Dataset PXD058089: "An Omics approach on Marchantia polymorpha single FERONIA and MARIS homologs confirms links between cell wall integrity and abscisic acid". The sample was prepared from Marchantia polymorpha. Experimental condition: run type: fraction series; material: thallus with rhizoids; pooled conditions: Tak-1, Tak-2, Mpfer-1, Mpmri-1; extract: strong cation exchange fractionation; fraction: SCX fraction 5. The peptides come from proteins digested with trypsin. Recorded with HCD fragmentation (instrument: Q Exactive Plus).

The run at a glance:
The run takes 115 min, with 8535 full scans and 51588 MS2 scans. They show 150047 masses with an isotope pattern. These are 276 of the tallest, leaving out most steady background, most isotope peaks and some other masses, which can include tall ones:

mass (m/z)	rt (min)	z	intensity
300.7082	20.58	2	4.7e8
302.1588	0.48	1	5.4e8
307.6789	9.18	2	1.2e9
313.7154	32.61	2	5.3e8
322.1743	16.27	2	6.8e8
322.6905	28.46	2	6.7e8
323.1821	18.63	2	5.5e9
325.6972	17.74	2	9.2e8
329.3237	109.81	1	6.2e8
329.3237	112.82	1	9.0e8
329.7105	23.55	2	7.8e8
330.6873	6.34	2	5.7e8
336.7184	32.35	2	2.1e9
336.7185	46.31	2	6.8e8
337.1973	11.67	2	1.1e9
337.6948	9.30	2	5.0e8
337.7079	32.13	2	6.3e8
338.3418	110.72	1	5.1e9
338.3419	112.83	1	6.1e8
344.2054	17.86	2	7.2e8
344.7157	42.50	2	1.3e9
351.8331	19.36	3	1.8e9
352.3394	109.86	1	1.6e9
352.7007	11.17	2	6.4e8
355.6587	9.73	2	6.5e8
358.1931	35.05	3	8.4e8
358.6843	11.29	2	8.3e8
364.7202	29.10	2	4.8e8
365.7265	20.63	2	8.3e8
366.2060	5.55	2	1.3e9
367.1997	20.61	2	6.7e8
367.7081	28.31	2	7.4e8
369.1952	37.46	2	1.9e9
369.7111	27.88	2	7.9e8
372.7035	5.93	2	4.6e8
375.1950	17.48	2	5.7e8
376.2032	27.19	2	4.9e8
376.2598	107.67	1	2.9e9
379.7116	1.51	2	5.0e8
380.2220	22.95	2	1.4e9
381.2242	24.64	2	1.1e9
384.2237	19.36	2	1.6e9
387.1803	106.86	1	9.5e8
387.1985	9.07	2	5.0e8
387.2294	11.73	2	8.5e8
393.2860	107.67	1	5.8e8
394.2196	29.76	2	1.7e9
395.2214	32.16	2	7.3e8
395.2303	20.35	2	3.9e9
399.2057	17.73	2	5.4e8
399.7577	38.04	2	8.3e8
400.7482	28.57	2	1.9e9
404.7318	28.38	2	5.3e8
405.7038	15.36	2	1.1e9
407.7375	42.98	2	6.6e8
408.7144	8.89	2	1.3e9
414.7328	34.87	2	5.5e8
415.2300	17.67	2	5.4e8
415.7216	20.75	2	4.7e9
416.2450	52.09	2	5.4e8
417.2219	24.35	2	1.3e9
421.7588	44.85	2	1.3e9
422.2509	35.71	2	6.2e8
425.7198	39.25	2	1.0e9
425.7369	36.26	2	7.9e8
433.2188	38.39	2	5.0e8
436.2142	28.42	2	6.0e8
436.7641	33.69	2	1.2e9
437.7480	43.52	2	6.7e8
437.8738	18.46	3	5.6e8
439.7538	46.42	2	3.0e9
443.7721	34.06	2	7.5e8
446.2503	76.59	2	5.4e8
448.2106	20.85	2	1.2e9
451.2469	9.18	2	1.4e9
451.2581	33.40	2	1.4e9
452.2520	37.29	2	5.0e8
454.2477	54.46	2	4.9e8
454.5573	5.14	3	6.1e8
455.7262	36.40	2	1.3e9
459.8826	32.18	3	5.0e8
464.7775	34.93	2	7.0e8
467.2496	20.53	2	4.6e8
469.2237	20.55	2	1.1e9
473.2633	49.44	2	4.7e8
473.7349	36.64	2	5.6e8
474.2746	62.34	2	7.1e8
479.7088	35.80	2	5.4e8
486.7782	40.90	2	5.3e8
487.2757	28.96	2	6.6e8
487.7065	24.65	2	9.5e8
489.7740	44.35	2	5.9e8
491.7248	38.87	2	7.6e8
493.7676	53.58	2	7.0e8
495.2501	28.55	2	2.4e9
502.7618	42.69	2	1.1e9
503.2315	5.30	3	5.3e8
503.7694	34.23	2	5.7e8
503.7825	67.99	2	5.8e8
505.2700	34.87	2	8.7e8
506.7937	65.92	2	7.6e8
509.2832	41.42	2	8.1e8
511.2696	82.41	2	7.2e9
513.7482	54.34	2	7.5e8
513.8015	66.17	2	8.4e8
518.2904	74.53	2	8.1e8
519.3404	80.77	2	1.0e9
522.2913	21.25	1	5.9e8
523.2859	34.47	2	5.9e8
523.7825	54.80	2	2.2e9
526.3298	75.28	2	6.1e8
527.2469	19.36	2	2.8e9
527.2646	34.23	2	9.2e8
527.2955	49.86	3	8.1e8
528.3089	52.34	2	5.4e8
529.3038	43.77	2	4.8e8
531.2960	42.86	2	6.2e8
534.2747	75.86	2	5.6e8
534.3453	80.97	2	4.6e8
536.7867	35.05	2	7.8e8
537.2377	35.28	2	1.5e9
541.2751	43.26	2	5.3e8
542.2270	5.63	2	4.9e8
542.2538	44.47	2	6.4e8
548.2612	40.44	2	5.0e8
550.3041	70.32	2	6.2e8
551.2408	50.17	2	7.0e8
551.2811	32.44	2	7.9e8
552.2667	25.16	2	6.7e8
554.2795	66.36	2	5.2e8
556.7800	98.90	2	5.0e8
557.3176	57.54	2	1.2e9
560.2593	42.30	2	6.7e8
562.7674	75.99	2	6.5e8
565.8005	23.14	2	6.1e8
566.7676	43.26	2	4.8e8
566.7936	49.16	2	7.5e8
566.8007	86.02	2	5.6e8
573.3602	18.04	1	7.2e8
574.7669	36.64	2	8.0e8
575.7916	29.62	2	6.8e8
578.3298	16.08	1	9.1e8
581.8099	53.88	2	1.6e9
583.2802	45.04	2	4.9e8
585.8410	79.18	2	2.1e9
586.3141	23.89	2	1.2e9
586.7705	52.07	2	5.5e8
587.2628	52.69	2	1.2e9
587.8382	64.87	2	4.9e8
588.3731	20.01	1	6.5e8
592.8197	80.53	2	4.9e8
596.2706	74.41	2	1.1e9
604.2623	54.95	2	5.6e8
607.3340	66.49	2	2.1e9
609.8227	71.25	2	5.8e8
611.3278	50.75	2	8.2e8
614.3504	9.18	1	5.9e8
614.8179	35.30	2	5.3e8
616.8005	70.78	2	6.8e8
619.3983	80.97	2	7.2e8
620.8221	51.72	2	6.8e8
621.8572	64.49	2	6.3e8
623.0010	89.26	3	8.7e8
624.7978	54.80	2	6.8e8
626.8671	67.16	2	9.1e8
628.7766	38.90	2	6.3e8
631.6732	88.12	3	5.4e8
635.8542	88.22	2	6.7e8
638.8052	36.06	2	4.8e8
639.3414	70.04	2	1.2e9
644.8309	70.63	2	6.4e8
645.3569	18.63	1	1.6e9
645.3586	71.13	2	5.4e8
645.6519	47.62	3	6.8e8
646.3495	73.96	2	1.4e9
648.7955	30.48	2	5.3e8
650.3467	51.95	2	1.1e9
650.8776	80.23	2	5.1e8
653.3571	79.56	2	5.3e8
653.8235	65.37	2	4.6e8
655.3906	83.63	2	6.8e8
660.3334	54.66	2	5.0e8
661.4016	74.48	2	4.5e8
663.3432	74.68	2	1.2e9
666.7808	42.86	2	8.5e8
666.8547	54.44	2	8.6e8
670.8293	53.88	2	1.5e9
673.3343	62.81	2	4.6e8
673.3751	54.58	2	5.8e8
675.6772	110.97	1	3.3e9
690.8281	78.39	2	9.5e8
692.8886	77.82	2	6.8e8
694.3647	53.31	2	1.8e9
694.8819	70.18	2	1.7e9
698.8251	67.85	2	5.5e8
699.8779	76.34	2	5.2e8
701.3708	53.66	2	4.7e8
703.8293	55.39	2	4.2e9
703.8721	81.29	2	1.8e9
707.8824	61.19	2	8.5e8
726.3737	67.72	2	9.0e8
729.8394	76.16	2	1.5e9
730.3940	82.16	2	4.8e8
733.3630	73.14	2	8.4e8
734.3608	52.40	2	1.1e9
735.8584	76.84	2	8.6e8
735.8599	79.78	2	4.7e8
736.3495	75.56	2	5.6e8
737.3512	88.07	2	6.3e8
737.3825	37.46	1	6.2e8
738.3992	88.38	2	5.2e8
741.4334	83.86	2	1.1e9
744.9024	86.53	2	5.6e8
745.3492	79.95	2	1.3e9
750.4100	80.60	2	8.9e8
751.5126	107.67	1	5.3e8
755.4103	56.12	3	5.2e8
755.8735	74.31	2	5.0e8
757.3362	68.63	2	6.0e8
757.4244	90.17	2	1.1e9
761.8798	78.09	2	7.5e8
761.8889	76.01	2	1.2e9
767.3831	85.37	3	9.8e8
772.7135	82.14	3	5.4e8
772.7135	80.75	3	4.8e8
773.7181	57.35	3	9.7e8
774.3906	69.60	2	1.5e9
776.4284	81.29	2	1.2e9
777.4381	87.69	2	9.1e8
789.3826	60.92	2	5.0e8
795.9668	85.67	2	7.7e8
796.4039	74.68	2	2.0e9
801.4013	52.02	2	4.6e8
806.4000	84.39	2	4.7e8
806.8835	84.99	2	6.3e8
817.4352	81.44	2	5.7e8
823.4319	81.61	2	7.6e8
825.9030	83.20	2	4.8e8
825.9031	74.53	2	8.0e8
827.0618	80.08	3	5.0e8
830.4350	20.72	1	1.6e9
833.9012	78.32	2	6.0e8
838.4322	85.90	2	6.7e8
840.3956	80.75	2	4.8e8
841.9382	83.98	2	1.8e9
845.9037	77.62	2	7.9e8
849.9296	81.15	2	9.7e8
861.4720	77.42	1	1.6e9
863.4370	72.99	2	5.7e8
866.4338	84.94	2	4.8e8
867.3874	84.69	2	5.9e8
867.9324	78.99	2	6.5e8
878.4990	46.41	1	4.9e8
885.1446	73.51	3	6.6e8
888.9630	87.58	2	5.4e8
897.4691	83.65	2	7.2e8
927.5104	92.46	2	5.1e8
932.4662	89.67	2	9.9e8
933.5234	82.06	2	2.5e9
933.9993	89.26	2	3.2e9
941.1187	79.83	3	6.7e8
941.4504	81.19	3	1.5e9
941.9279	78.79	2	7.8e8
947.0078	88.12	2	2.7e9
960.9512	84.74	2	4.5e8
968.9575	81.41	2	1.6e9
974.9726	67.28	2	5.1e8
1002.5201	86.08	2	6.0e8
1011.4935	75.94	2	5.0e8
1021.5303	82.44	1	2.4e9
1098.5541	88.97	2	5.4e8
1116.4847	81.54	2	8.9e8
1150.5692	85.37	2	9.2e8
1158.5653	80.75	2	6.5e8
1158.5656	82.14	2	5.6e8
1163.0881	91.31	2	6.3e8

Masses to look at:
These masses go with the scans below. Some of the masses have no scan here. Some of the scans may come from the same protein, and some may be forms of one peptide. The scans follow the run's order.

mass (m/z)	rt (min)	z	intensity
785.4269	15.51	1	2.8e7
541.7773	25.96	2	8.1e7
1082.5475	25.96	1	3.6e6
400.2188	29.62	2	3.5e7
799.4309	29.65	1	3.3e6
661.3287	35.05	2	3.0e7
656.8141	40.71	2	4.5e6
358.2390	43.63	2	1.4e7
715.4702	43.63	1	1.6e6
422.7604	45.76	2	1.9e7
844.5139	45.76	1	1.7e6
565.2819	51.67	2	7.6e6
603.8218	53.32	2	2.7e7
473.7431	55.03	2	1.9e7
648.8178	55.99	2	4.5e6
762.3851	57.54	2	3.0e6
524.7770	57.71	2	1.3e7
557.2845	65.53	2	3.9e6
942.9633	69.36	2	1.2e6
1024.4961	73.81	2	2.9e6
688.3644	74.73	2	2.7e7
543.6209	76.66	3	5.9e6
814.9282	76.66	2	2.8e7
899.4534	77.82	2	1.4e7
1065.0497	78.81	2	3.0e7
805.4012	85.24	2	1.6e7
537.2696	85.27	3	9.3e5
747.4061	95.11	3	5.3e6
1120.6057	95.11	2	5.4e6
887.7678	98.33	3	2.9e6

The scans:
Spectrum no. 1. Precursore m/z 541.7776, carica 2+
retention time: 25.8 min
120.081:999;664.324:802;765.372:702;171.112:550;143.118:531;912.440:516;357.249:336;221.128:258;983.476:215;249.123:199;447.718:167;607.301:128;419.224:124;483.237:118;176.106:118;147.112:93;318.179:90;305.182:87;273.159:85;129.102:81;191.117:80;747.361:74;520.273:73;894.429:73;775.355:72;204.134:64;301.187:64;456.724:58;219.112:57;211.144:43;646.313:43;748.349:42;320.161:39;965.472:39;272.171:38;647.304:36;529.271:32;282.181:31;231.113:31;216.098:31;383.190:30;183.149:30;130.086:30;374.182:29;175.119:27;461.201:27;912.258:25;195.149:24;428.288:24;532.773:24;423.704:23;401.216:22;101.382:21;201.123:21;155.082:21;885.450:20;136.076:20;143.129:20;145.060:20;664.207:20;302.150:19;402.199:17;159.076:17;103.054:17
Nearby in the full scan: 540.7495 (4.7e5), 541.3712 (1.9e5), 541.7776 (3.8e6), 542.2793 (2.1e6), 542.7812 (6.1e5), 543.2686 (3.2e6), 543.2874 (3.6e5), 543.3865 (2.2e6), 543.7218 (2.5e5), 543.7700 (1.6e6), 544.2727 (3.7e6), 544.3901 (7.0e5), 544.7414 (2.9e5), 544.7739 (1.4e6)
Annotated peaks: imm. F at 120.081 | y1-H2O at 129.102 | y1-NH3 at 130.086 | a2 at 143.118 | internal GS at 145.060 | y1 at 147.112 | internal TG at 159.076 | b2 at 171.112 | internal AF-CO at 191.117 | y2 at 204.134 | internal TN at 216.098 | internal AF at 219.112 | internal FT-CO at 221.128 | internal FT-H2O at 231.113 | internal FT at 249.123 | internal AFT-H2O at 302.150 | y3 at 305.182 | b3 at 318.179 | internal AFT at 320.161 | y8-H2O^2 at 374.182 | y8^2 at 383.190 | b4-H2O at 401.216 | y4-NH3 at 402.199 | b4 at 419.224 | y9-H2O^2 at 447.718 | y9^2 at 456.724 | y10-H2O^2 at 483.237 | y5 at 520.273 | precursor-H2O^2 at 532.773 | y6 at 607.301 | b7-H2O at 646.313 | y7-NH3 at 647.304 | b7 at 664.324 | y8-H2O at 747.361 | y8-NH3 at 748.349 | y8 at 765.372 | y9-H2O at 894.429 | y9 at 912.440 | y10-H2O at 965.472 | y10 at 983.476
Rank 1: VAFTGSTNTGK [0.99]

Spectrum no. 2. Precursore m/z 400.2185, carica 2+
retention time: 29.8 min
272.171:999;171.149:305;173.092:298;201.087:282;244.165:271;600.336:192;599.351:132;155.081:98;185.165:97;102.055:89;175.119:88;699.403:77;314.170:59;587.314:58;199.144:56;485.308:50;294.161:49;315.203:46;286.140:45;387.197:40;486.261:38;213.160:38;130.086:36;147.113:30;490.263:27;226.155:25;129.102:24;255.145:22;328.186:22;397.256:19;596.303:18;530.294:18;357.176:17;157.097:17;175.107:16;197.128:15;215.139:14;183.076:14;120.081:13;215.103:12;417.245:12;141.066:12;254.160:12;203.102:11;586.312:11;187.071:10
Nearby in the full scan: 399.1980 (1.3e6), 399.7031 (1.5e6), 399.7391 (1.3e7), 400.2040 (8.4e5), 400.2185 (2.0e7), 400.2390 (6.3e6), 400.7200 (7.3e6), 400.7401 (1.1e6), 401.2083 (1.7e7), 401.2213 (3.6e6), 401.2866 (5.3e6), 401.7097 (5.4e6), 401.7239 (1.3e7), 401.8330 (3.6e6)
Annotated peaks: imm. E at 102.055 | a2 at 173.092 | y1 at 175.119 | b2-H2O at 183.076 | internal LV-CO at 185.165 | b2 at 201.087 | internal LV at 213.160 | internal VD at 215.103 | y2-H2O at 254.160 | y2-NH3 at 255.145 | y2 at 272.171 | b3 at 314.170 | internal LVD at 328.186 | y3 at 387.197 | y5 at 599.351
Rank 1: AELVDPR [0.99]

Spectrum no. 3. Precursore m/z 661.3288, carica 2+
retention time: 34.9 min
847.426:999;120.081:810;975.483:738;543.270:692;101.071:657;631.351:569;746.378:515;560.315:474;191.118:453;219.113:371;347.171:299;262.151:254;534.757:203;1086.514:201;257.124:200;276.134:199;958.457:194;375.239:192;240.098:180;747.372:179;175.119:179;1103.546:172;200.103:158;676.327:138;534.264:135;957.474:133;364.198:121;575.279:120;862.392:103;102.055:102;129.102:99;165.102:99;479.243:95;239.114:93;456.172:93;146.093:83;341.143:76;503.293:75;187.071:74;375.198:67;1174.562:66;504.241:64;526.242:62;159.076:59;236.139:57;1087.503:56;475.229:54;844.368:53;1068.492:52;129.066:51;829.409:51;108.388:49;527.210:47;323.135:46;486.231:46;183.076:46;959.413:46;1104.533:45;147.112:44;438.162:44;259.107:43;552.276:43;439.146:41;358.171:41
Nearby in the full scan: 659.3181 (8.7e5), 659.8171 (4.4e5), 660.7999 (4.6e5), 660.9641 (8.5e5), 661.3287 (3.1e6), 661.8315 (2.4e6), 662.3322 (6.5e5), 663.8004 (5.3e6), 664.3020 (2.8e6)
Annotated peaks: imm. Q at 101.071 | imm. F at 120.081 | internal AG at 129.066 | internal DA-CO at 159.076 | y1 at 175.119 | internal DA at 187.071 | a2 at 191.118 | internal AQ at 200.103 | b2 at 219.113 | internal QQ at 257.124 | y2 at 262.151 | b3 at 347.171 | internal QQT at 358.171 | y3 at 375.239 | b4 at 475.229 | y9-H2O^2 at 479.243 | y4 at 503.293 | y10-H2O^2 at 543.270 | y10^2 at 552.276 | y5 at 560.315 | y6 at 631.351 | y7 at 746.378 | y8-H2O at 829.409 | y8 at 847.426 | y9-H2O at 957.474 | y9-NH3 at 958.457 | y9 at 975.483 | y10-NH3 at 1086.514 | y10 at 1103.546
Rank 1: FAQQTDAGQLSR [0.99]

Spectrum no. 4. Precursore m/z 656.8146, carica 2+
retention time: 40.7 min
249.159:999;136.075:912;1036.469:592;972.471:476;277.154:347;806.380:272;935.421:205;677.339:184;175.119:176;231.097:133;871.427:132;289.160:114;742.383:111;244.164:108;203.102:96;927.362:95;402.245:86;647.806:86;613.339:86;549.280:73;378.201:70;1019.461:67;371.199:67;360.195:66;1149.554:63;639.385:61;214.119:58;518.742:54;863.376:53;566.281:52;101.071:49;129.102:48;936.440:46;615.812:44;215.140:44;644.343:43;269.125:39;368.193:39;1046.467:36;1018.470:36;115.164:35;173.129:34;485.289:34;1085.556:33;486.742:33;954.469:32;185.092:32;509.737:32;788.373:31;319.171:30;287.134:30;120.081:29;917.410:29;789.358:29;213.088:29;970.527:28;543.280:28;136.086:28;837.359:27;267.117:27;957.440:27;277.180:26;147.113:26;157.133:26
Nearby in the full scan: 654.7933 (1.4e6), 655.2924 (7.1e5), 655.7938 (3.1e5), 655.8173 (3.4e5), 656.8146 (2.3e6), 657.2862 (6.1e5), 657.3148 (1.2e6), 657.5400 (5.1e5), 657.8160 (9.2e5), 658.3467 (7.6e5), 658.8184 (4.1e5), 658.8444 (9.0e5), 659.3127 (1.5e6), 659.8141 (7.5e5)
Annotated peaks: imm. Q at 101.071 | imm. Y at 136.075 | y1 at 175.119 | internal TE-CO at 203.102 | internal TE-H2O at 213.088 | internal LT at 215.140 | internal TE at 231.097 | a2 at 249.159 | b2 at 277.154 | y2 at 289.160 | b3-H2O at 360.195 | b3 at 378.201 | y3 at 402.245 | y8-CH4SO^2 at 486.742 | y8-H2O^2 at 509.737 | y8^2 at 518.742 | y4 at 549.280 | y9-H2O^2 at 566.281 | y5-CH4SO at 613.339 | precursor-H2O^2 at 647.806 | y5 at 677.339 | y6-CH4SO at 742.383 | y6-H2O at 788.373 | y6-NH3 at 789.358 | y6 at 806.380 | y7-CH4SO at 871.427 | y7-H2O at 917.410 | y7 at 935.421 | y8-CH4SO at 972.471 | y8 at 1036.469 | y9-CH4SO at 1085.556 | y9 at 1149.554
Rank 1: YLTEEQM[Oxidation]LNR [0.99]

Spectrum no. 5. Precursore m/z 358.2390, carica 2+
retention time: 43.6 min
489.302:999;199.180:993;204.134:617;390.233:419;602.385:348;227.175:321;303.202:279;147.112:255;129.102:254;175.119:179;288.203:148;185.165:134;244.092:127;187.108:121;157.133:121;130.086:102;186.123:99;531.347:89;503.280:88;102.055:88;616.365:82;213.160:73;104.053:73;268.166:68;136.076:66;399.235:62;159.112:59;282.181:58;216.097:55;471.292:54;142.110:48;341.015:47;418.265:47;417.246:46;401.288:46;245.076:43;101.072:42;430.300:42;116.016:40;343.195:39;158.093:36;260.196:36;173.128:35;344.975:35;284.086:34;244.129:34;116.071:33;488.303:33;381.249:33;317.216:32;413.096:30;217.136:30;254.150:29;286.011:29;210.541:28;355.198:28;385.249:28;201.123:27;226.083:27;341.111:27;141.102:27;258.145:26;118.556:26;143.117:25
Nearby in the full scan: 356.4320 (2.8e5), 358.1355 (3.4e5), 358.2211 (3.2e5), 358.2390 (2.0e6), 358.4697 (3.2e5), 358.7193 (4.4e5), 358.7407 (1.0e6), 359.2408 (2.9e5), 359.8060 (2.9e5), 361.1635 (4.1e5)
Annotated peaks: y1-H2O at 129.102 | y1-NH3 at 130.086 | y1 at 147.112 | internal LV-CO at 185.165 | y2-H2O at 186.123 | y2-NH3 at 187.108 | a2 at 199.180 | y2 at 204.134 | internal LV at 213.160 | b2 at 227.175 | internal SVG at 244.129 | y3 at 303.202 | internal VSVG at 343.195 | y4 at 390.233 | y5-H2O at 471.292 | y5 at 489.302 | y6 at 602.385
Rank 1: LLVSVGK [0.98]

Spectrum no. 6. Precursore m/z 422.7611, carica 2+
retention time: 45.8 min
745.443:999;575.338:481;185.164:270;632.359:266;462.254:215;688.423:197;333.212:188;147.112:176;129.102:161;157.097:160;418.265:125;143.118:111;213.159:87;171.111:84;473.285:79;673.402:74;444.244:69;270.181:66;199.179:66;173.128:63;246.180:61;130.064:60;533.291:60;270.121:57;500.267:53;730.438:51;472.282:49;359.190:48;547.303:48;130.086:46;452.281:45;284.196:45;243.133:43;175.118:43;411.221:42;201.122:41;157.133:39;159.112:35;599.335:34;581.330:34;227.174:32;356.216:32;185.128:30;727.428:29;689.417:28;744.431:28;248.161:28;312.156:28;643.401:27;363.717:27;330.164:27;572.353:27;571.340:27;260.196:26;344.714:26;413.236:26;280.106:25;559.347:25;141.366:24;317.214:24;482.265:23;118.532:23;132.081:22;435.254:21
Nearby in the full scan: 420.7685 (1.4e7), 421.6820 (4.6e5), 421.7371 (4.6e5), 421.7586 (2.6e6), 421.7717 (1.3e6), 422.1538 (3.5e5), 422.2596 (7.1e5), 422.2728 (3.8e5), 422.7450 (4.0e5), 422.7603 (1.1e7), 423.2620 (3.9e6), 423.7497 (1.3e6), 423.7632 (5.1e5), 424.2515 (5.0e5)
Annotated peaks: a2 at 129.102 | y1-NH3 at 130.086 | internal GI-CO at 143.118 | y1 at 147.112 | b2 at 157.097 | internal GI at 171.111 | internal II-CO at 199.179 | internal II at 227.174 | internal IE at 243.133 | y2 at 246.180 | b3 at 270.181 | internal GII at 284.196 | internal IES-H2O at 312.156 | internal IES at 330.164 | y3 at 333.212 | y6^2 at 344.714 | internal IIE at 356.216 | internal GIIE at 413.236 | y4-H2O at 444.244 | y4 at 462.254 | a6 at 571.340 | y5 at 575.338 | b6-H2O at 581.330 | b6 at 599.335 | y6 at 688.423 | y7-H2O at 727.428 | y7 at 745.443
Rank 1: VGIIESVK [0.99]

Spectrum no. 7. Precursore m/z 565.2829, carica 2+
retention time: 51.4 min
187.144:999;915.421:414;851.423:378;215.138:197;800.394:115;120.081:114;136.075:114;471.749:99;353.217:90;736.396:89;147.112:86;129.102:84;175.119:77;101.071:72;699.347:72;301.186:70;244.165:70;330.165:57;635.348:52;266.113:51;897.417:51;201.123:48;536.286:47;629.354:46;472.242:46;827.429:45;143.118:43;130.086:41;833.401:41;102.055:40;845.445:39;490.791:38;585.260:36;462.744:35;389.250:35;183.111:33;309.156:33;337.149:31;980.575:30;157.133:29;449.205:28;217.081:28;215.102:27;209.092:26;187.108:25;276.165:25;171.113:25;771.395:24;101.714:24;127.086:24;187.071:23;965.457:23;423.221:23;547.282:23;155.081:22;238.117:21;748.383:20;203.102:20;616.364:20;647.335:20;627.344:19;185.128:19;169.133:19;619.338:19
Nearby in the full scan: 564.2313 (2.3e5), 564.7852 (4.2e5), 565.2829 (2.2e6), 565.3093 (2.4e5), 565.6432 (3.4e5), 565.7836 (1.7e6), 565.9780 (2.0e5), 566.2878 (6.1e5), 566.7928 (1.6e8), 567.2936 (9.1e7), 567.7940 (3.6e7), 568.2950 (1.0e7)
Annotated peaks: imm. Y at 136.075 | y1 at 175.119 | a2 at 187.144 | b2 at 215.138 | internal DT at 217.081 | y2 at 276.165 | b3 at 330.165 | y3 at 389.250 | y7-H2O^2 at 449.205 | y4 at 536.286 | y5-CH4SO at 635.348 | y5 at 699.347 | y6-CH4SO at 736.396 | y6 at 800.394 | y7-CH4SO at 851.423 | y7-H2O at 897.417 | y7 at 915.421
Rank 1: TLDTYM[Oxidation]LTR [0.99]

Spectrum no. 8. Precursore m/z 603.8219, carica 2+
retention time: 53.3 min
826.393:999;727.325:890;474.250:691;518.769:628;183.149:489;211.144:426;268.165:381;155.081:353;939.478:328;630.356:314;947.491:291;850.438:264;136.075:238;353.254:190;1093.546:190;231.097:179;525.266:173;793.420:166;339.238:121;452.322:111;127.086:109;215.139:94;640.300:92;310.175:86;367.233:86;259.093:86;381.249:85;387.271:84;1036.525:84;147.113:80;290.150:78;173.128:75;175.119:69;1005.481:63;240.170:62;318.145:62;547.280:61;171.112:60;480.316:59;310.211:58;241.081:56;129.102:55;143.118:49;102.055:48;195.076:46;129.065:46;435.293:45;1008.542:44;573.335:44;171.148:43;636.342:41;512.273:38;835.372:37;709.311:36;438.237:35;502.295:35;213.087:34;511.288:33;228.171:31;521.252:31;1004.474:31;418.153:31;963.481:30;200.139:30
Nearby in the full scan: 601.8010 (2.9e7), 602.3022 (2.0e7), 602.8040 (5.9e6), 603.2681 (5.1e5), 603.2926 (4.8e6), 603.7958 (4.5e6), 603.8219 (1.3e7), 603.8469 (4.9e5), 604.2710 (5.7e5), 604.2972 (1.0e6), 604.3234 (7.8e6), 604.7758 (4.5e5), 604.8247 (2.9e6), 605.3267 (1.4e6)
Annotated peaks: internal GP-CO at 127.086 | y1-H2O at 129.102 | imm. Y at 136.075 | a2 at 143.118 | y1 at 147.113 | internal GP at 155.081 | b2 at 171.112 | internal PL-CO at 183.149 | internal PL at 211.144 | a3 at 240.170 | b3 at 268.165 | y2 at 310.175 | internal PLV at 310.211 | a4 at 353.254 | internal GPLV at 367.233 | b4 at 381.249 | internal SDSQ at 418.153 | y3 at 438.237 | a5 at 452.322 | b5 at 480.316 | internal PLVSD at 512.273 | y9^2 at 518.769 | y4 at 525.266 | y10^2 at 547.280 | y5 at 640.300 | y6-H2O at 709.311 | y6 at 727.325 | y7 at 826.393 | y8 at 939.478 | y9 at 1036.525 | y10 at 1093.546
Rank 1: LGPLVSDSQYK [0.99]

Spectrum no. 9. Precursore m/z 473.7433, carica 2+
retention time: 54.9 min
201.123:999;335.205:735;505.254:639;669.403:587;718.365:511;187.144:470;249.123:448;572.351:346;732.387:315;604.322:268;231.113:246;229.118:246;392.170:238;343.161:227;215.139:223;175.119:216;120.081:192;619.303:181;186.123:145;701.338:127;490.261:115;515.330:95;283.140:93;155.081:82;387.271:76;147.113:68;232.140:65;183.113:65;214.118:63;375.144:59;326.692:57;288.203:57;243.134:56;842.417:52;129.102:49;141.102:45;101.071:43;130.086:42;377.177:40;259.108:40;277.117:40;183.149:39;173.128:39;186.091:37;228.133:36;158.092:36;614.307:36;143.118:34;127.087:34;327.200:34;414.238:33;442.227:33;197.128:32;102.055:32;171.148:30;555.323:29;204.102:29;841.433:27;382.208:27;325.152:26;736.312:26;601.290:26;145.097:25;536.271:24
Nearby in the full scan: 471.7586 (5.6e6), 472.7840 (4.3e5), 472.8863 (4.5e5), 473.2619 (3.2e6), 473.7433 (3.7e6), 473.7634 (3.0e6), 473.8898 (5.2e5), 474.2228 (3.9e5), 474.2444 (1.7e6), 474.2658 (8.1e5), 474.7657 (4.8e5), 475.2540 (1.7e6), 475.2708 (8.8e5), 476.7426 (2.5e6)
Annotated peaks: y1-NH3 at 158.092 | y1 at 175.119 | a2 at 201.123 | b2 at 229.118 | y2 at 232.140 | b3-H2O at 325.152 | internal LNV at 327.200 | b3 at 343.161 | y3-NH3 at 375.144 | y3 at 392.170 | b4 at 442.227 | y4 at 505.254 | y5 at 604.322 | y6-NH3 at 701.338 | y6 at 718.365
Rank 1: DLNVLC[Carbamidomethyl]GR [0.99]

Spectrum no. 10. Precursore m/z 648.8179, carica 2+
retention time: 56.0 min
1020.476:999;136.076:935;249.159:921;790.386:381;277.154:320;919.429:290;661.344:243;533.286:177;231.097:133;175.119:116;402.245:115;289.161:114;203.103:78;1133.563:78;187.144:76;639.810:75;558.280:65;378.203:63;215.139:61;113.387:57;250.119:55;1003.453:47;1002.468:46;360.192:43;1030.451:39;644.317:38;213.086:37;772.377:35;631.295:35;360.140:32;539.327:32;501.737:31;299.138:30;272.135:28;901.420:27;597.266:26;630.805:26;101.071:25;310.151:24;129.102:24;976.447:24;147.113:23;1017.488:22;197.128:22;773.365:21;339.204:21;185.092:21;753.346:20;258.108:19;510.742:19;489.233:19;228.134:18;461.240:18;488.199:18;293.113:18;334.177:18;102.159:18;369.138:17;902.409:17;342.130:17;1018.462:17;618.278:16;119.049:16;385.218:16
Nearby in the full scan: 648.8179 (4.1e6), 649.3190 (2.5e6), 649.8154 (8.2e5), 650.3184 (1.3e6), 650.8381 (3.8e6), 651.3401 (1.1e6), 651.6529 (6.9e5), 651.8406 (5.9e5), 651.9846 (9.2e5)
Relative to scan 4, this peptide measures about 15.99 Da lighter. Shared peaks include scan 4's b2, b3, y1, y2 and y3. Moved by the same mass: scan 4's y4 to 533.286, y5 to 661.344, y6 to 790.386, y7 to 919.429, y8 to 1020.476.
Annotated peaks: imm. Q at 101.071 | imm. Y at 136.076 | y1 at 175.119 | internal LT-CO at 187.144 | internal LT-H2O at 197.128 | internal TE-CO at 203.103 | internal TE-H2O at 213.086 | internal LT at 215.139 | internal LN at 228.134 | internal TE at 231.097 | a2 at 249.159 | internal EQ at 258.108 | y2-NH3 at 272.135 | b2 at 277.154 | y2 at 289.161 | internal TEE-H2O at 342.130 | internal TEE at 360.140 | b3-H2O at 360.192 | b3 at 378.203 | y3-NH3 at 385.218 | y3 at 402.245 | internal TEEQ at 488.199 | b4-H2O at 489.233 | y8-H2O^2 at 501.737 | y8^2 at 510.742 | y4 at 533.286 | y9-H2O^2 at 558.280 | b5-H2O at 618.278 | precursor-H2O^2 at 639.810 | y5-NH3 at 644.317 | y5 at 661.344 | y6-H2O at 772.377 | y6-NH3 at 773.365 | y6 at 790.386 | y7-H2O at 901.420 | y7-NH3 at 902.409 | y7 at 919.429 | y8-H2O at 1002.468 | y8-NH3 at 1003.453 | y8 at 1020.476 | y9 at 1133.563
Rank 1: YLTEEQMLNR [0.99]

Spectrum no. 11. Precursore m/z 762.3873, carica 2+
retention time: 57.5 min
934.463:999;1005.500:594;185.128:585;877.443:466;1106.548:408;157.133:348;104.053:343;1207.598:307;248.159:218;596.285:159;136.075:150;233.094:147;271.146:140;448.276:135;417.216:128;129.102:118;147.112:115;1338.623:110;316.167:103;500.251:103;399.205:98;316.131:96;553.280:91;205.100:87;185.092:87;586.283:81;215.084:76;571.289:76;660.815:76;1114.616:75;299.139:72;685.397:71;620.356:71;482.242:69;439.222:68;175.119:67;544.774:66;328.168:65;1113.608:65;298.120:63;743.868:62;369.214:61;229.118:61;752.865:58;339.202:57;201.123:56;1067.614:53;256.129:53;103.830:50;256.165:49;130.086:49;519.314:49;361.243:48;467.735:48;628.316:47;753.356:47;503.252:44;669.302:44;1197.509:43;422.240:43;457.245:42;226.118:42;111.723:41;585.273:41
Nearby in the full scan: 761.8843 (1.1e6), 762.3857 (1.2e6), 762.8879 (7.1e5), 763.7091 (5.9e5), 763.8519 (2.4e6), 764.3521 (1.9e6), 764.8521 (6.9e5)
Annotated peaks: imm. M at 104.053 | y1-H2O at 129.102 | y1-NH3 at 130.086 | y1 at 147.112 | a2 at 157.133 | b2 at 185.128 | internal SI at 201.123 | internal MT-CO at 205.100 | internal MT-H2O at 215.084 | internal AGP at 226.118 | internal MT at 233.094 | y2 at 248.159 | b3 at 316.167 | y3 at 361.243 | b4-H2O at 399.205 | b4 at 417.216 | y8^2 at 439.222 | y4 at 448.276 | y9^2 at 467.735 | b5-H2O at 500.251 | y10^2 at 503.252 | y5 at 519.314 | y11-H2O^2 at 544.774 | b6-H2O at 571.289 | y6 at 620.356 | b7-H2O at 628.316 | y13-H2O^2 at 660.815 | y8 at 877.443 | y9 at 934.463 | y10 at 1005.500 | y11 at 1106.548 | y12 at 1207.598 | y13 at 1338.623
Rank 1: ALMTTAGPC[Carbamidomethyl]TASITK as its M+1 isotope [0.99]

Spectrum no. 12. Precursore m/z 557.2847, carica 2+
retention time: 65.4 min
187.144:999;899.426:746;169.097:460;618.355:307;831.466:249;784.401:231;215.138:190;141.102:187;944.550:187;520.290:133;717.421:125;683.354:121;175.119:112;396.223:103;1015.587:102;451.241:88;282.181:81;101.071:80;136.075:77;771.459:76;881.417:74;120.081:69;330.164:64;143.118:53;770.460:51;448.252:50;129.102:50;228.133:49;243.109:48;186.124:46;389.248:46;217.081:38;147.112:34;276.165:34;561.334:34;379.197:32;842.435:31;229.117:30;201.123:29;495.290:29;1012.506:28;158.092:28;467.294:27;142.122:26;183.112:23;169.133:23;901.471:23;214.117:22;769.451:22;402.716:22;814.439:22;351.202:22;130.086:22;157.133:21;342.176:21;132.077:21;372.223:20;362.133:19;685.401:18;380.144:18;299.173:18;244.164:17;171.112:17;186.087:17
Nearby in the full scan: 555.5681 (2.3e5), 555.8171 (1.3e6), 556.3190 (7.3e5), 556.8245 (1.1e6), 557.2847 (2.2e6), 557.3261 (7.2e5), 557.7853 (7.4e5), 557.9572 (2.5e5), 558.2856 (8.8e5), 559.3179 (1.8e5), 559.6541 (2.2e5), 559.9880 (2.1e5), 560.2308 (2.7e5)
Against scan 7, this peptide measures about 16.00 Da lighter. The peaks in common include scan 7's b2, b3, y1, y2 and y3. Shifted by that mass: scan 7's y4 to 520.290, y5 to 683.354, y6 to 784.401, y7 to 899.426.
Annotated peaks: imm. Y at 136.075 | y1-NH3 at 158.092 | y1 at 175.119 | a2 at 187.144 | internal LD-CO at 201.123 | b2 at 215.138 | internal DT at 217.081 | internal LD at 229.117 | y2 at 276.165 | b3 at 330.164 | y5^2 at 342.176 | internal DTY-H2O at 362.133 | y3-NH3 at 372.223 | internal DTY at 380.144 | y3 at 389.248 | y4 at 520.290 | y5 at 683.354 | y6 at 784.401 | y7-H2O at 881.417 | y7 at 899.426 | y8 at 1012.506
Rank 1: TLDTYMLTR [0.99]

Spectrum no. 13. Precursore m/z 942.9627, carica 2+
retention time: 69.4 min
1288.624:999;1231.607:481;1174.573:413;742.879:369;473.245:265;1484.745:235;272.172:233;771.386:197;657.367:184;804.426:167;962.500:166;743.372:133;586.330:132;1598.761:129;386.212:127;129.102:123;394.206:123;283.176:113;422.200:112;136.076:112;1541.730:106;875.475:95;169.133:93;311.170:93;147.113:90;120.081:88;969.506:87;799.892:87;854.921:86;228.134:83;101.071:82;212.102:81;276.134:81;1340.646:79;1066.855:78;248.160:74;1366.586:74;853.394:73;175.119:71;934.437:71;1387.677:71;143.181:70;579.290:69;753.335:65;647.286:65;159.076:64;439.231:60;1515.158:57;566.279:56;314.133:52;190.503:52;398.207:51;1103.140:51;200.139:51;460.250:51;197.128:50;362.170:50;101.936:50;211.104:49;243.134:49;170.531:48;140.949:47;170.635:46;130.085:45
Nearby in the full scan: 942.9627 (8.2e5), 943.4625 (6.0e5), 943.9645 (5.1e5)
Annotated peaks: imm. Q at 101.071 | imm. F at 120.081 | b2 at 159.076 | internal PV-CO at 169.133 | y1 at 175.119 | internal PV at 197.128 | internal NP at 212.102 | y2 at 272.172 | internal GGPV at 311.170 | y3 at 386.212 | y4 at 473.245 | b7-H2O at 579.290 | y5 at 586.330 | y6 at 657.367 | y15^2 at 742.879 | y16^2 at 771.386 | y17^2 at 799.892 | y7 at 804.426 | y18-H2O^2 at 854.921 | y8 at 875.475 | precursor-NH3^2 at 934.437 | y9 at 962.500 | y11 at 1174.573 | y12 at 1231.607 | y13 at 1288.624 | y14 at 1387.677 | y15 at 1484.745 | y17 at 1598.761
Rank 1: SAQGGPVGGPDSAFALSNPR [0.99]

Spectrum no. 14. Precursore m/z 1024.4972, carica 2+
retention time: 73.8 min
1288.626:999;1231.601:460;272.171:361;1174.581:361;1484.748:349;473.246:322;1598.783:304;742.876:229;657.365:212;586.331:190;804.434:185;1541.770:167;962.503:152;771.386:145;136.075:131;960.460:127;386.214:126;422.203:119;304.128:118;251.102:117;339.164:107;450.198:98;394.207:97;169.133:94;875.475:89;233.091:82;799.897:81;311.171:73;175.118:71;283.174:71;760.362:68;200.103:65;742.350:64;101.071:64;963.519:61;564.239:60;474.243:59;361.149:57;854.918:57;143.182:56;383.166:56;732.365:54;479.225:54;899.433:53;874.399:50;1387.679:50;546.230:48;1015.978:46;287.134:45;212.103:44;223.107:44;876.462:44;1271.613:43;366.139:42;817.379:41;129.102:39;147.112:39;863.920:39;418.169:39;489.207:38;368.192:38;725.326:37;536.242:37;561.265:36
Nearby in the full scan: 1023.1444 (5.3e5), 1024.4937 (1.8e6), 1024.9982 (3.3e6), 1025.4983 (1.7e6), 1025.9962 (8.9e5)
Compared with scan 13, this peptide measures about 163.07 Da heavier. Recurring here: scan 13's y12, y13, y14, y15, y15^2, y16^2, y17 and y17^2.
Annotated peaks: imm. Q at 101.071 | imm. Y at 136.075 | y1 at 175.118 | internal AQ at 200.103 | internal NP at 212.103 | a2 at 223.107 | b2-H2O at 233.091 | b2 at 251.102 | y2 at 272.171 | internal SAQ at 287.134 | b3-H2O at 304.128 | internal GGPV at 311.171 | y3 at 386.214 | a4 at 422.203 | b4 at 450.198 | y4 at 473.246 | b5-H2O at 489.207 | a6 at 536.242 | b6-H2O at 546.230 | b6 at 564.239 | y5 at 586.331 | y6 at 657.365 | a8 at 732.365 | b8-H2O at 742.350 | y15^2 at 742.876 | b8 at 760.362 | y16^2 at 771.386 | y17^2 at 799.897 | y7 at 804.434 | b9 at 817.379 | y18-H2O^2 at 854.918 | y18^2 at 863.920 | b10 at 874.399 | y8 at 875.475 | y9 at 962.503 | precursor-NH3^2 at 1015.978 | y11 at 1174.581 | y12 at 1231.601 | y13 at 1288.626 | y14 at 1387.679 | y15 at 1484.748 | y16 at 1541.770 | y17 at 1598.783
Rank 1: YSAQGGPVGGPDSAFALSNPR [0.99]

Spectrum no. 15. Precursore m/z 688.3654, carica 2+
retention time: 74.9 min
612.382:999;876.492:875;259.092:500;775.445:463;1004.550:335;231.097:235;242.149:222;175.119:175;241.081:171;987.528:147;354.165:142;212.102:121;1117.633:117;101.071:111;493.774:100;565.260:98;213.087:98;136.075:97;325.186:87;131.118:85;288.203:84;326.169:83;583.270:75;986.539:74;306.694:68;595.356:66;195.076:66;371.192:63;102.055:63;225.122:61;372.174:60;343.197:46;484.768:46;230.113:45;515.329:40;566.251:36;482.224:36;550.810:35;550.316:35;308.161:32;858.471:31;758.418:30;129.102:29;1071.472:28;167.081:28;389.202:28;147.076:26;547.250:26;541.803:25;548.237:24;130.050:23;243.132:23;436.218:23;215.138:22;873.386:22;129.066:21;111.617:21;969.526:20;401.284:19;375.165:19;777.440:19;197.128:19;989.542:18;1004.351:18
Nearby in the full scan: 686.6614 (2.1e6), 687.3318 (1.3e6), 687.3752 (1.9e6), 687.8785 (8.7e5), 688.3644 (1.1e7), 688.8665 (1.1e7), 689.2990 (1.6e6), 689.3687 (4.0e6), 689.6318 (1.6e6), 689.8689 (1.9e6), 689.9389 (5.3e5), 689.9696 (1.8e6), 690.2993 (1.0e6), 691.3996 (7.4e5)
Annotated peaks: imm. Q at 101.071 | a1 at 102.055 | imm. Y at 136.075 | y1 at 175.119 | internal PN at 212.102 | internal EL-CO at 215.138 | internal EL-H2O at 225.122 | internal QT at 230.113 | a2 at 231.097 | b2-H2O at 241.081 | internal LQ at 242.149 | internal EL at 243.132 | b2 at 259.092 | y2 at 288.203 | y5^2 at 306.694 | internal PNL at 325.186 | internal LQT at 343.197 | b3-H2O at 354.165 | internal ELQ at 371.192 | b3 at 372.174 | internal YPN at 375.165 | y3 at 401.284 | b4-H2O at 482.224 | y8-H2O^2 at 493.774 | y4 at 515.329 | y9-H2O^2 at 550.316 | y9-NH3^2 at 550.810 | b5-H2O at 583.270 | y5-NH3 at 595.356 | y5 at 612.382 | y6-NH3 at 758.418 | y6 at 775.445 | y7 at 876.492 | y8-H2O at 986.539 | y8-NH3 at 987.528 | y8 at 1004.550 | y9 at 1117.633
Rank 1: EELQTYPNLLR [0.99]

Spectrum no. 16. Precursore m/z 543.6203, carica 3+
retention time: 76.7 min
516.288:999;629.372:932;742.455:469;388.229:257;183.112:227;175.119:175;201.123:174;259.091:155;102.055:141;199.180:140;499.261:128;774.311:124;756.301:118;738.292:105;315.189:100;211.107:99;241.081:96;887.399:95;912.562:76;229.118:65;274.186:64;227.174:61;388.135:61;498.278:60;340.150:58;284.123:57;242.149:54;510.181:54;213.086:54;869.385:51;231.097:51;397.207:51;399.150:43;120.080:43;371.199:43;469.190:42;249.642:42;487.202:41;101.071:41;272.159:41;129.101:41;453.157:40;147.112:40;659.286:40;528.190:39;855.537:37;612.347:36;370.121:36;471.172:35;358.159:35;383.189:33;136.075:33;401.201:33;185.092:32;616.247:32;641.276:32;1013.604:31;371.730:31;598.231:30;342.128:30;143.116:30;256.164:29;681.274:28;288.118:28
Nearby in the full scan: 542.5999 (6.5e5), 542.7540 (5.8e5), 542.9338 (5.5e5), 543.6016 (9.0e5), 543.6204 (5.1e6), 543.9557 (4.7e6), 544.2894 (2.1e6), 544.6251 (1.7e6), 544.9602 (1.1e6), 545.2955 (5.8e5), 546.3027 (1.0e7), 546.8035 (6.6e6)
Annotated peaks: imm. Q at 101.071 | a1 at 102.055 | y1 at 175.119 | internal LL-CO at 199.180 | a2 at 201.123 | b2-H2O at 211.107 | internal ET-H2O at 213.086 | internal LL at 227.174 | b2 at 229.118 | internal ET at 231.097 | internal EE-H2O at 241.081 | internal IQ at 242.149 | internal EE at 259.091 | internal TGL at 272.159 | y2 at 274.186 | internal ETG at 288.118 | y5^2 at 315.189 | b3-H2O at 340.150 | b3 at 358.159 | internal EEE-H2O at 370.121 | y3-NH3 at 371.199 | y6^2 at 371.730 | internal EEE at 388.135 | y3 at 388.229 | internal ETGL at 401.201 | b4-H2O at 469.190 | b4 at 487.202 | y4-H2O at 498.278 | y4-NH3 at 499.261 | y4 at 516.288 | b5-H2O at 598.231 | y5-NH3 at 612.347 | b5 at 616.247 | y5 at 629.372 | y6 at 742.455 | b7-H2O at 756.301 | b7 at 774.311 | y7 at 855.537 | b8-H2O at 869.385 | b8 at 887.399 | y8 at 912.562 | y9 at 1013.604
Rank 1: EVEEETGLLIQNVR [0.99]

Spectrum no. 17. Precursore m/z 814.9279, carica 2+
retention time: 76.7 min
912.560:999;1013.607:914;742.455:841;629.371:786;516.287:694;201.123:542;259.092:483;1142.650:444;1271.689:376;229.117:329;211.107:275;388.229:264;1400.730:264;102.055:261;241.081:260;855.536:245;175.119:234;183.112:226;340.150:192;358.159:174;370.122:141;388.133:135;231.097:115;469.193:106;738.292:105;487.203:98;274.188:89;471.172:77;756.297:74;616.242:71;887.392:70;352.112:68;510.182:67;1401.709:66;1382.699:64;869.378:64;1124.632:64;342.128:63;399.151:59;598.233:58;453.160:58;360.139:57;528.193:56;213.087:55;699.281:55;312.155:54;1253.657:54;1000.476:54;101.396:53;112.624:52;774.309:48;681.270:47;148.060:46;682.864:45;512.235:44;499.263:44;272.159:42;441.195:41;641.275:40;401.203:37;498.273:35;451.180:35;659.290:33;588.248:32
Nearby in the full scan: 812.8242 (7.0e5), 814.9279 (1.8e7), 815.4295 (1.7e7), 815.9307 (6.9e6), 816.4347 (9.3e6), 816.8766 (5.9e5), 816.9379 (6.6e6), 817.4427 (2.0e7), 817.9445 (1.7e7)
Same neutral mass as scan 16, at another charge and at about the same time. The peaks in common include that scan's y2, y3, y4, y5, y6, y7, y8 and y9.
Annotated peaks: a1 at 102.055 | y1 at 175.119 | a2 at 201.123 | b2-H2O at 211.107 | internal ET-H2O at 213.087 | b2 at 229.117 | internal ET at 231.097 | internal EE-H2O at 241.081 | internal EE at 259.092 | internal TGL at 272.159 | y2 at 274.188 | b3-H2O at 340.150 | internal EET-H2O at 342.128 | b3 at 358.159 | internal EET at 360.139 | internal EEE-H2O at 370.122 | internal EEE at 388.133 | y3 at 388.229 | internal ETGL at 401.203 | b4-H2O at 469.193 | b4 at 487.203 | y4-H2O at 498.273 | y4-NH3 at 499.263 | y4 at 516.287 | a5 at 588.248 | b5-H2O at 598.233 | b5 at 616.242 | y5 at 629.371 | b6-H2O at 699.281 | y6 at 742.455 | b7-H2O at 756.297 | b7 at 774.309 | y7 at 855.536 | b8-H2O at 869.378 | b8 at 887.392 | y8 at 912.560 | b9 at 1000.476 | y9 at 1013.607 | y10-H2O at 1124.632 | y10 at 1142.650 | y11 at 1271.689 | y12 at 1400.730
Rank 1: EVEEETGLLIQNVR [0.99]

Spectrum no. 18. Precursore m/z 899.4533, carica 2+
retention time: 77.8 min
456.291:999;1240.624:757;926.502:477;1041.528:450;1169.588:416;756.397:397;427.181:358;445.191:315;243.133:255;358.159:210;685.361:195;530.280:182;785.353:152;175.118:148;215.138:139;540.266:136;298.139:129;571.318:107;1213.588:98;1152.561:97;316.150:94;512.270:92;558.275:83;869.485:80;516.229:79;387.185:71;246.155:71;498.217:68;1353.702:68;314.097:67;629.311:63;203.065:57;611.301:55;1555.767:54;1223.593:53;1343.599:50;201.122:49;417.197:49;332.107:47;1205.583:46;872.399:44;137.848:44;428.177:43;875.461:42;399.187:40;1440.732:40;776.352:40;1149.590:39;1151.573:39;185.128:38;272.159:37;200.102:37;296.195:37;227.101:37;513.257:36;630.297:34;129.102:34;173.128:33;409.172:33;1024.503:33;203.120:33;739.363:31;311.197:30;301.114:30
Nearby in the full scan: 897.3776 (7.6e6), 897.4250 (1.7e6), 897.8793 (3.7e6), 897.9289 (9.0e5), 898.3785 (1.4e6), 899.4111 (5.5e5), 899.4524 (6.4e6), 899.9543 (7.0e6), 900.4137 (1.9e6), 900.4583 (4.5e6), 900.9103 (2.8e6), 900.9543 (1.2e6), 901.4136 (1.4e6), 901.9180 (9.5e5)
Annotated peaks: internal SI-CO at 173.128 | y1 at 175.118 | internal IA at 185.128 | internal AQ at 200.102 | internal SI at 201.122 | internal DS at 203.065 | a2 at 215.138 | b2 at 243.133 | y2 at 246.155 | internal SIA at 272.159 | internal DSI-H2O at 298.139 | internal QDG at 301.114 | internal EDS-H2O at 314.097 | internal DSI at 316.150 | internal EDS at 332.107 | b3 at 358.159 | internal DSIA at 387.185 | a4 at 417.197 | b4-H2O at 427.181 | b4 at 445.191 | y4 at 456.291 | a5 at 530.280 | b5-H2O at 540.266 | b5 at 558.275 | y5 at 571.318 | b6-H2O at 611.301 | b6 at 629.311 | y6 at 685.361 | b7-H2O at 739.363 | y7 at 756.397 | y8 at 869.485 | b8 at 872.399 | y9 at 926.502 | y10 at 1041.528 | y11-H2O at 1151.573 | y11-NH3 at 1152.561 | y11 at 1169.588 | y12-NH3 at 1223.593 | y12 at 1240.624 | y13 at 1353.702 | y14 at 1440.732 | y15 at 1555.767
Rank 1: LEDSIAQDGLANDPLAR [0.99]

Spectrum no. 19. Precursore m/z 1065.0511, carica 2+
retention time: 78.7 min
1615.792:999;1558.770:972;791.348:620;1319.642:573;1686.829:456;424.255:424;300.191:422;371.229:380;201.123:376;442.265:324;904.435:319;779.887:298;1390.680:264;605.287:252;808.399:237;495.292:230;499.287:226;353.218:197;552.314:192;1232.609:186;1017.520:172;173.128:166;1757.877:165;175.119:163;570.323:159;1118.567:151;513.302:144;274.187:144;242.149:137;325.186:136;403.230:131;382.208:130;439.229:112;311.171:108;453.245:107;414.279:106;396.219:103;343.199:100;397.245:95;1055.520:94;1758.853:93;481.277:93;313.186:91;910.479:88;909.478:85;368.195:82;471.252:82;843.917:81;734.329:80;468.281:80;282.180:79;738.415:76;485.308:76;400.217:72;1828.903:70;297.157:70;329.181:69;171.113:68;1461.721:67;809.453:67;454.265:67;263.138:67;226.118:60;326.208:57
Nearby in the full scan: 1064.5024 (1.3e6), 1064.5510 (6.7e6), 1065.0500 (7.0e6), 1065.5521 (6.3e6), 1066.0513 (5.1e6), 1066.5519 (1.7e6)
Annotated peaks: internal VA at 171.113 | a2 at 173.128 | y1 at 175.119 | b2 at 201.123 | internal AGP at 226.118 | internal VAA at 242.149 | y2 at 274.187 | b3-H2O at 282.180 | internal AAGP at 297.157 | b3 at 300.191 | internal NTL-H2O at 311.171 | internal VAAA at 313.186 | internal NTL at 329.181 | b4-H2O at 353.218 | b4 at 371.229 | y3 at 403.230 | b5-H2O at 424.255 | b5 at 442.265 | a6 at 485.308 | b6-H2O at 495.292 | b6 at 513.302 | b7-H2O at 552.314 | b7 at 570.323 | y5 at 605.287 | y6 at 734.329 | b9 at 738.415 | y15^2 at 779.887 | y7 at 791.348 | y16^2 at 808.399 | b10 at 809.453 | y17^2 at 843.917 | y8 at 904.435 | y9 at 1017.520 | y10 at 1118.567 | y11 at 1232.609 | y12 at 1319.642 | y13 at 1390.680 | y14 at 1461.721 | y15 at 1558.770 | y16 at 1615.792 | y17 at 1686.829 | y18 at 1757.877 | y19 at 1828.903
Rank 1: SIVAAAGPAASNTLLGESDEVR as its M+1 isotope [0.99]

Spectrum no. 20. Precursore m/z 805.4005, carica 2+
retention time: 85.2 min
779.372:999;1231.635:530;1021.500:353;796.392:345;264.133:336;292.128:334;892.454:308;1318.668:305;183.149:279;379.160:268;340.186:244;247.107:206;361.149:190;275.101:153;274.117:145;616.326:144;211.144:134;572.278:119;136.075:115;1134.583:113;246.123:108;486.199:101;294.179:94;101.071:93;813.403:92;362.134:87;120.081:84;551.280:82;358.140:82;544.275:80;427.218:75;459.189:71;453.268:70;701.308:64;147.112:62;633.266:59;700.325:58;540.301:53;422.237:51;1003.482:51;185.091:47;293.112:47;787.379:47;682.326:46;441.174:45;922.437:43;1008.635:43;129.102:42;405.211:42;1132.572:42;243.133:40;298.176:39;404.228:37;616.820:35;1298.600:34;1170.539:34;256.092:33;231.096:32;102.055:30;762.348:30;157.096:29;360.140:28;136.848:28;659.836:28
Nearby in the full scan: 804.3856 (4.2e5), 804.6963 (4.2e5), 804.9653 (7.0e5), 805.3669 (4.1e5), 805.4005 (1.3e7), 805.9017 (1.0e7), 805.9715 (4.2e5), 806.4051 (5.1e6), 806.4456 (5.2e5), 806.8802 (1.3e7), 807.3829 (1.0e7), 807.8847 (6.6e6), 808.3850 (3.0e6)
Annotated peaks: a1 at 101.071 | imm. E at 102.055 | imm. F at 120.081 | y1-H2O at 129.102 | imm. Y at 136.075 | y1 at 147.112 | internal SP-CO at 157.096 | internal PI-CO at 183.149 | internal SP at 185.091 | internal PI at 211.144 | internal IE at 243.133 | a2 at 264.133 | b2-H2O at 274.117 | b2-NH3 at 275.101 | b2 at 292.128 | y2 at 294.179 | internal SPI at 298.176 | internal PIE at 340.186 | internal PME at 358.140 | b3-H2O at 361.149 | b3-NH3 at 362.134 | b3 at 379.160 | y3-H2O at 404.228 | y3-NH3 at 405.211 | y3 at 422.237 | internal SPIE at 427.218 | internal PIEL at 453.268 | b4-NH3 at 459.189 | internal PMEQ at 486.199 | y4 at 551.280 | y10^2 at 616.326 | internal PMEQF at 633.266 | y11^2 at 659.836 | y5 at 682.326 | b6-H2O at 700.325 | b6-NH3 at 701.308 | y6-NH3 at 762.348 | y6 at 779.372 | precursor-H2O^2 at 796.392 | y7 at 892.454 | y8-H2O at 1003.482 | y8 at 1021.500 | y9 at 1134.583 | b10-H2O at 1170.539 | y10 at 1231.635 | b11-H2O at 1298.600 | y11 at 1318.668
Rank 1: QYSPIELPMEQFK [0.99]

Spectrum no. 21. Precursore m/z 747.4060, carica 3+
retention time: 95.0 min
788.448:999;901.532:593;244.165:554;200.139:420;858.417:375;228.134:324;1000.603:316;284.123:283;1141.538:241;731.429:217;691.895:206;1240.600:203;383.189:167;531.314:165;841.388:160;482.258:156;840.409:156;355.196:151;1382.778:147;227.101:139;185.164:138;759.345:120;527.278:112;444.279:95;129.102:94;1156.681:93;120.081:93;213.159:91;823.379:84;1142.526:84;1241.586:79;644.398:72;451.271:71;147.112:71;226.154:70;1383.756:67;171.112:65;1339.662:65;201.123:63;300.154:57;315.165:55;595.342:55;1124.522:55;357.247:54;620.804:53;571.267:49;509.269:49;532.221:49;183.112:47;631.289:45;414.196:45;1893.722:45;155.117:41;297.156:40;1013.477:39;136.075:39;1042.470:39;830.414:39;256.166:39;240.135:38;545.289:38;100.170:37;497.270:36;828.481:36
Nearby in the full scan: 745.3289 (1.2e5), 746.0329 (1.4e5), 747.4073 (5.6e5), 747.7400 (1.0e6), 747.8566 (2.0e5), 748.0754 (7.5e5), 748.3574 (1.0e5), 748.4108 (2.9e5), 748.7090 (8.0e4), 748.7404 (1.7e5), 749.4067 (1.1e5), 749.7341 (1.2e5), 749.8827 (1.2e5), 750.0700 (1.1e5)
Annotated peaks: y1-H2O at 129.102 | y1 at 147.112 | internal IG at 171.112 | internal LS-H2O at 183.112 | internal VI-CO at 185.164 | a2 at 200.139 | internal LS at 201.123 | internal VI at 213.159 | y2-H2O at 226.154 | internal PE at 227.101 | b2 at 228.134 | y2 at 244.165 | internal GVV at 256.166 | internal PEG at 284.123 | b3-H2O at 297.156 | b3 at 315.165 | y3 at 357.247 | internal VPEG at 383.189 | y4 at 444.279 | y9^2 at 451.271 | internal PEGVV at 482.258 | b5-H2O at 497.270 | y5 at 531.314 | internal PEGVVI at 595.342 | y6 at 644.398 | y14^2 at 691.895 | y7 at 731.429 | b7 at 759.345 | y8 at 788.448 | b8-H2O at 840.409 | b8-NH3 at 841.388 | b8 at 858.417 | y9 at 901.532 | y10 at 1000.603 | b11-NH3 at 1124.522 | b11 at 1141.538 | y12 at 1156.681 | b12 at 1240.600 | b13 at 1339.662 | y14 at 1382.778
Rank 1: NLSSLEDVPEGVVIGSISSLPK [0.99]

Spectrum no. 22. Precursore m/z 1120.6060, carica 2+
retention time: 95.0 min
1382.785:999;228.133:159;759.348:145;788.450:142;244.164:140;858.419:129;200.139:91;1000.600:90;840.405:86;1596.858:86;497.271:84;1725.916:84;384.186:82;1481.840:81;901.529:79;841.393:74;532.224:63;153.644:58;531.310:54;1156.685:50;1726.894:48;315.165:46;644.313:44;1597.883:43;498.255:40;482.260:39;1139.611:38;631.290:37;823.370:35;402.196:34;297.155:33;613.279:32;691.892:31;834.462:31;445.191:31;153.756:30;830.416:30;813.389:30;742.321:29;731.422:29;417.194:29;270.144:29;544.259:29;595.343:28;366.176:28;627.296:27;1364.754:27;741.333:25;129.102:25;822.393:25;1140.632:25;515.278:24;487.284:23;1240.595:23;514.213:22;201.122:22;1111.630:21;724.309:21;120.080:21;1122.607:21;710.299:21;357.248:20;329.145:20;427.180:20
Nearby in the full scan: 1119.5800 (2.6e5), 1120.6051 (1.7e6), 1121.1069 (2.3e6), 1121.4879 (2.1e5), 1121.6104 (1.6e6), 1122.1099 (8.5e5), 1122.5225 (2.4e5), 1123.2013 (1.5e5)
The same neutral mass as scan 21, at another charge and at about the same time. Recurring here: that scan's y5, y7, y8, y9, y10, y12, y14 and y14^2.
Annotated peaks: y1-H2O at 129.102 | a2 at 200.139 | internal LS at 201.122 | b2 at 228.133 | y2 at 244.164 | b3-H2O at 297.155 | b3 at 315.165 | y3 at 357.248 | b4-H2O at 384.186 | b4 at 402.196 | internal SSLE at 417.194 | internal SLED at 445.191 | internal PEGVV at 482.260 | a5 at 487.284 | b5-H2O at 497.271 | b5-NH3 at 498.255 | b5 at 515.278 | y5 at 531.310 | internal PEGVVI at 595.343 | b6-NH3 at 627.296 | b6 at 644.313 | y14^2 at 691.892 | y7 at 731.422 | b7-H2O at 741.333 | b7-NH3 at 742.321 | b7 at 759.348 | y8 at 788.450 | a8 at 830.416 | b8-H2O at 840.405 | b8-NH3 at 841.393 | b8 at 858.419 | y9 at 901.529 | y10 at 1000.600 | y12 at 1156.685 | b12 at 1240.595 | y14-H2O at 1364.754 | y14 at 1382.785 | y15 at 1481.840 | y16 at 1596.858 | y17 at 1725.916
Rank 1: NLSSLEDVPEGVVIGSISSLPK [0.99]

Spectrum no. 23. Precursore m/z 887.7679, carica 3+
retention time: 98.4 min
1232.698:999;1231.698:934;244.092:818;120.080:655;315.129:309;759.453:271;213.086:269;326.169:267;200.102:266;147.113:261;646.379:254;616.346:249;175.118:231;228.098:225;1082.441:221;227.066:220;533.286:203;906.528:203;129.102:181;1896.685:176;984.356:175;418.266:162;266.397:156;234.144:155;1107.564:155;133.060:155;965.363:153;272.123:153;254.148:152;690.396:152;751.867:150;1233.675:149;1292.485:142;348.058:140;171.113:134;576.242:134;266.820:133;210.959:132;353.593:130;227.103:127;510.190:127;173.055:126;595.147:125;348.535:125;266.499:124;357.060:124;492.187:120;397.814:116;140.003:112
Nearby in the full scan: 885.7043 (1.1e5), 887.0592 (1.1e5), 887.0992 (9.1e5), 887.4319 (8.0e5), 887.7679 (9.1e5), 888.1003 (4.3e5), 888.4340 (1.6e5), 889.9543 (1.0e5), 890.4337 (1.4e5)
Annotated peaks: imm. F at 120.080 | y1-H2O at 129.102 | y1 at 147.113 | internal QA at 200.102 | internal PD at 213.086 | b2-NH3 at 227.066 | y2 at 234.144 | b2 at 244.092 | internal AEA at 272.123 | b3 at 315.129 | internal PDL at 326.169 | y4 at 418.266 | y5 at 533.286 | y11^2 at 616.346 | y6 at 646.379 | y7 at 759.453 | y8 at 906.528 | b9-H2O at 965.363 | b10 at 1082.441 | y11 at 1231.698 | y11+i at 1232.698
Rank 1: DQAEASM[Oxidation]SFVSASTPDLFLLDLASK as its M+2 isotope [0.90]

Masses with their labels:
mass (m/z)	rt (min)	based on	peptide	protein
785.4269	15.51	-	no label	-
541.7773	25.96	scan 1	VAFTGSTNTGK	Aldehyde dehydrogenase domain-containing protein (A0AAF6B1U3)
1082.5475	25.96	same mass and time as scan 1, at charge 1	VAFTGSTNTGK	Aldehyde dehydrogenase domain-containing protein (A0AAF6B1U3)
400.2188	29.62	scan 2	AELVDPR	Nudix hydrolase domain-containing protein (A0A176W6P6)
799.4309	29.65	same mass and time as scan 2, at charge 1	AELVDPR	Nudix hydrolase domain-containing protein (A0A176W6P6)
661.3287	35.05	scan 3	FAQQTDAGQLSR	Uncharacterized protein (A0A176WM06)
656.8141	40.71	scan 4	YLTEEQM[Oxidation]LNR	tRNA-binding domain-containing protein (A0A176VUW3)
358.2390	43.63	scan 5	LLVSVGK	Uncharacterized protein (A0A176WM06)
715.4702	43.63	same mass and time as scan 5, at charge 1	LLVSVGK	Uncharacterized protein (A0A176WM06)
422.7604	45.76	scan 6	VGIIESVK	tRNA-binding domain-containing protein (A0A176VUW3)
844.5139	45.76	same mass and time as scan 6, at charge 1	VGIIESVK	tRNA-binding domain-containing protein (A0A176VUW3)
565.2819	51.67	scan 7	TLDTYM[Oxidation]LTR	tRNA-binding domain-containing protein (A0A176VUW3)
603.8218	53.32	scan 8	LGPLVSDSQYK	Aldehyde dehydrogenase domain-containing protein (A0AAF6B1U3)
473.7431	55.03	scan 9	DLNVLC[Carbamidomethyl]GR	Nudix hydrolase domain-containing protein (A0A176W6P6)
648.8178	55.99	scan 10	YLTEEQMLNR	tRNA-binding domain-containing protein (A0A176VUW3)
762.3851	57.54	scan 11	ALMTTAGPC[Carbamidomethyl]TASITK as its M+1 isotope	tRNA-binding domain-containing protein (A0A176VUW3)
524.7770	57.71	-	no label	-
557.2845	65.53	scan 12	TLDTYMLTR	tRNA-binding domain-containing protein (A0A176VUW3)
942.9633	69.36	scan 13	SAQGGPVGGPDSAFALSNPR	Uncharacterized protein (A0A176WM06)
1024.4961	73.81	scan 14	YSAQGGPVGGPDSAFALSNPR	Uncharacterized protein (A0A176WM06)
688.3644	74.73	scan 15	EELQTYPNLLR	tRNA-binding domain-containing protein (A0A176VUW3)
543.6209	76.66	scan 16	EVEEETGLLIQNVR	Nudix hydrolase domain-containing protein (A0A176W6P6)
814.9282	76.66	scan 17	EVEEETGLLIQNVR	Nudix hydrolase domain-containing protein (A0A176W6P6)
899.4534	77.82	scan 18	LEDSIAQDGLANDPLAR	Uncharacterized protein (A0A176WM06)
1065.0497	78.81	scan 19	SIVAAAGPAASNTLLGESDEVR as its M+1 isotope	tRNA-binding domain-containing protein (A0A176VUW3)
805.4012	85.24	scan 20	QYSPIELPMEQFK	Aldehyde dehydrogenase domain-containing protein (A0AAF6B1U3)
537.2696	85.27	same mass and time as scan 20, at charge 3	QYSPIELPMEQFK	Aldehyde dehydrogenase domain-containing protein (A0AAF6B1U3)
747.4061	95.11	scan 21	NLSSLEDVPEGVVIGSISSLPK	Uncharacterized protein (A0A176WM06)
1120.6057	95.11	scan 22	NLSSLEDVPEGVVIGSISSLPK	Uncharacterized protein (A0A176WM06)
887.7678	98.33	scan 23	DQAEASM[Oxidation]SFVSASTPDLFLLDLASK as its M+2 isotope	Uncharacterized protein (A0A176WM06)

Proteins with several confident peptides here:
- Scans 1, 8 and 20: 3 peptides of Aldehyde dehydrogenase domain-containing protein (Mp_3g17400, A0AAF6B1U3). These scans cover residues 132-144, 234-244 and 333-343 of its 503 residues.
- Scans 2, 9, 16 and 17: 3 peptides of Nudix hydrolase domain-containing protein (AXG93_1617s1230, A0A176W6P6). These scans cover residues 27-34, 64-77 and 102-108 of its 150 residues.
- Scans 3, 5, 13, 14, 18, 21, 22 and 23: 7 peptides of Uncharacterized protein (AXG93_4123s1070, A0A176WM06). These scans cover residues 103-144, 215-236, 290-317 and 461-472 of its 571 residues.
- Scans 4, 6, 7, 10, 11, 12, 15 and 19: 6 peptides of tRNA-binding domain-containing protein (AXG93_2079s1140, A0A176VUW3). These scans cover residues 41-62, 88-96, 127-137, 274-281, 311-320 and 409-423 of its 947 residues.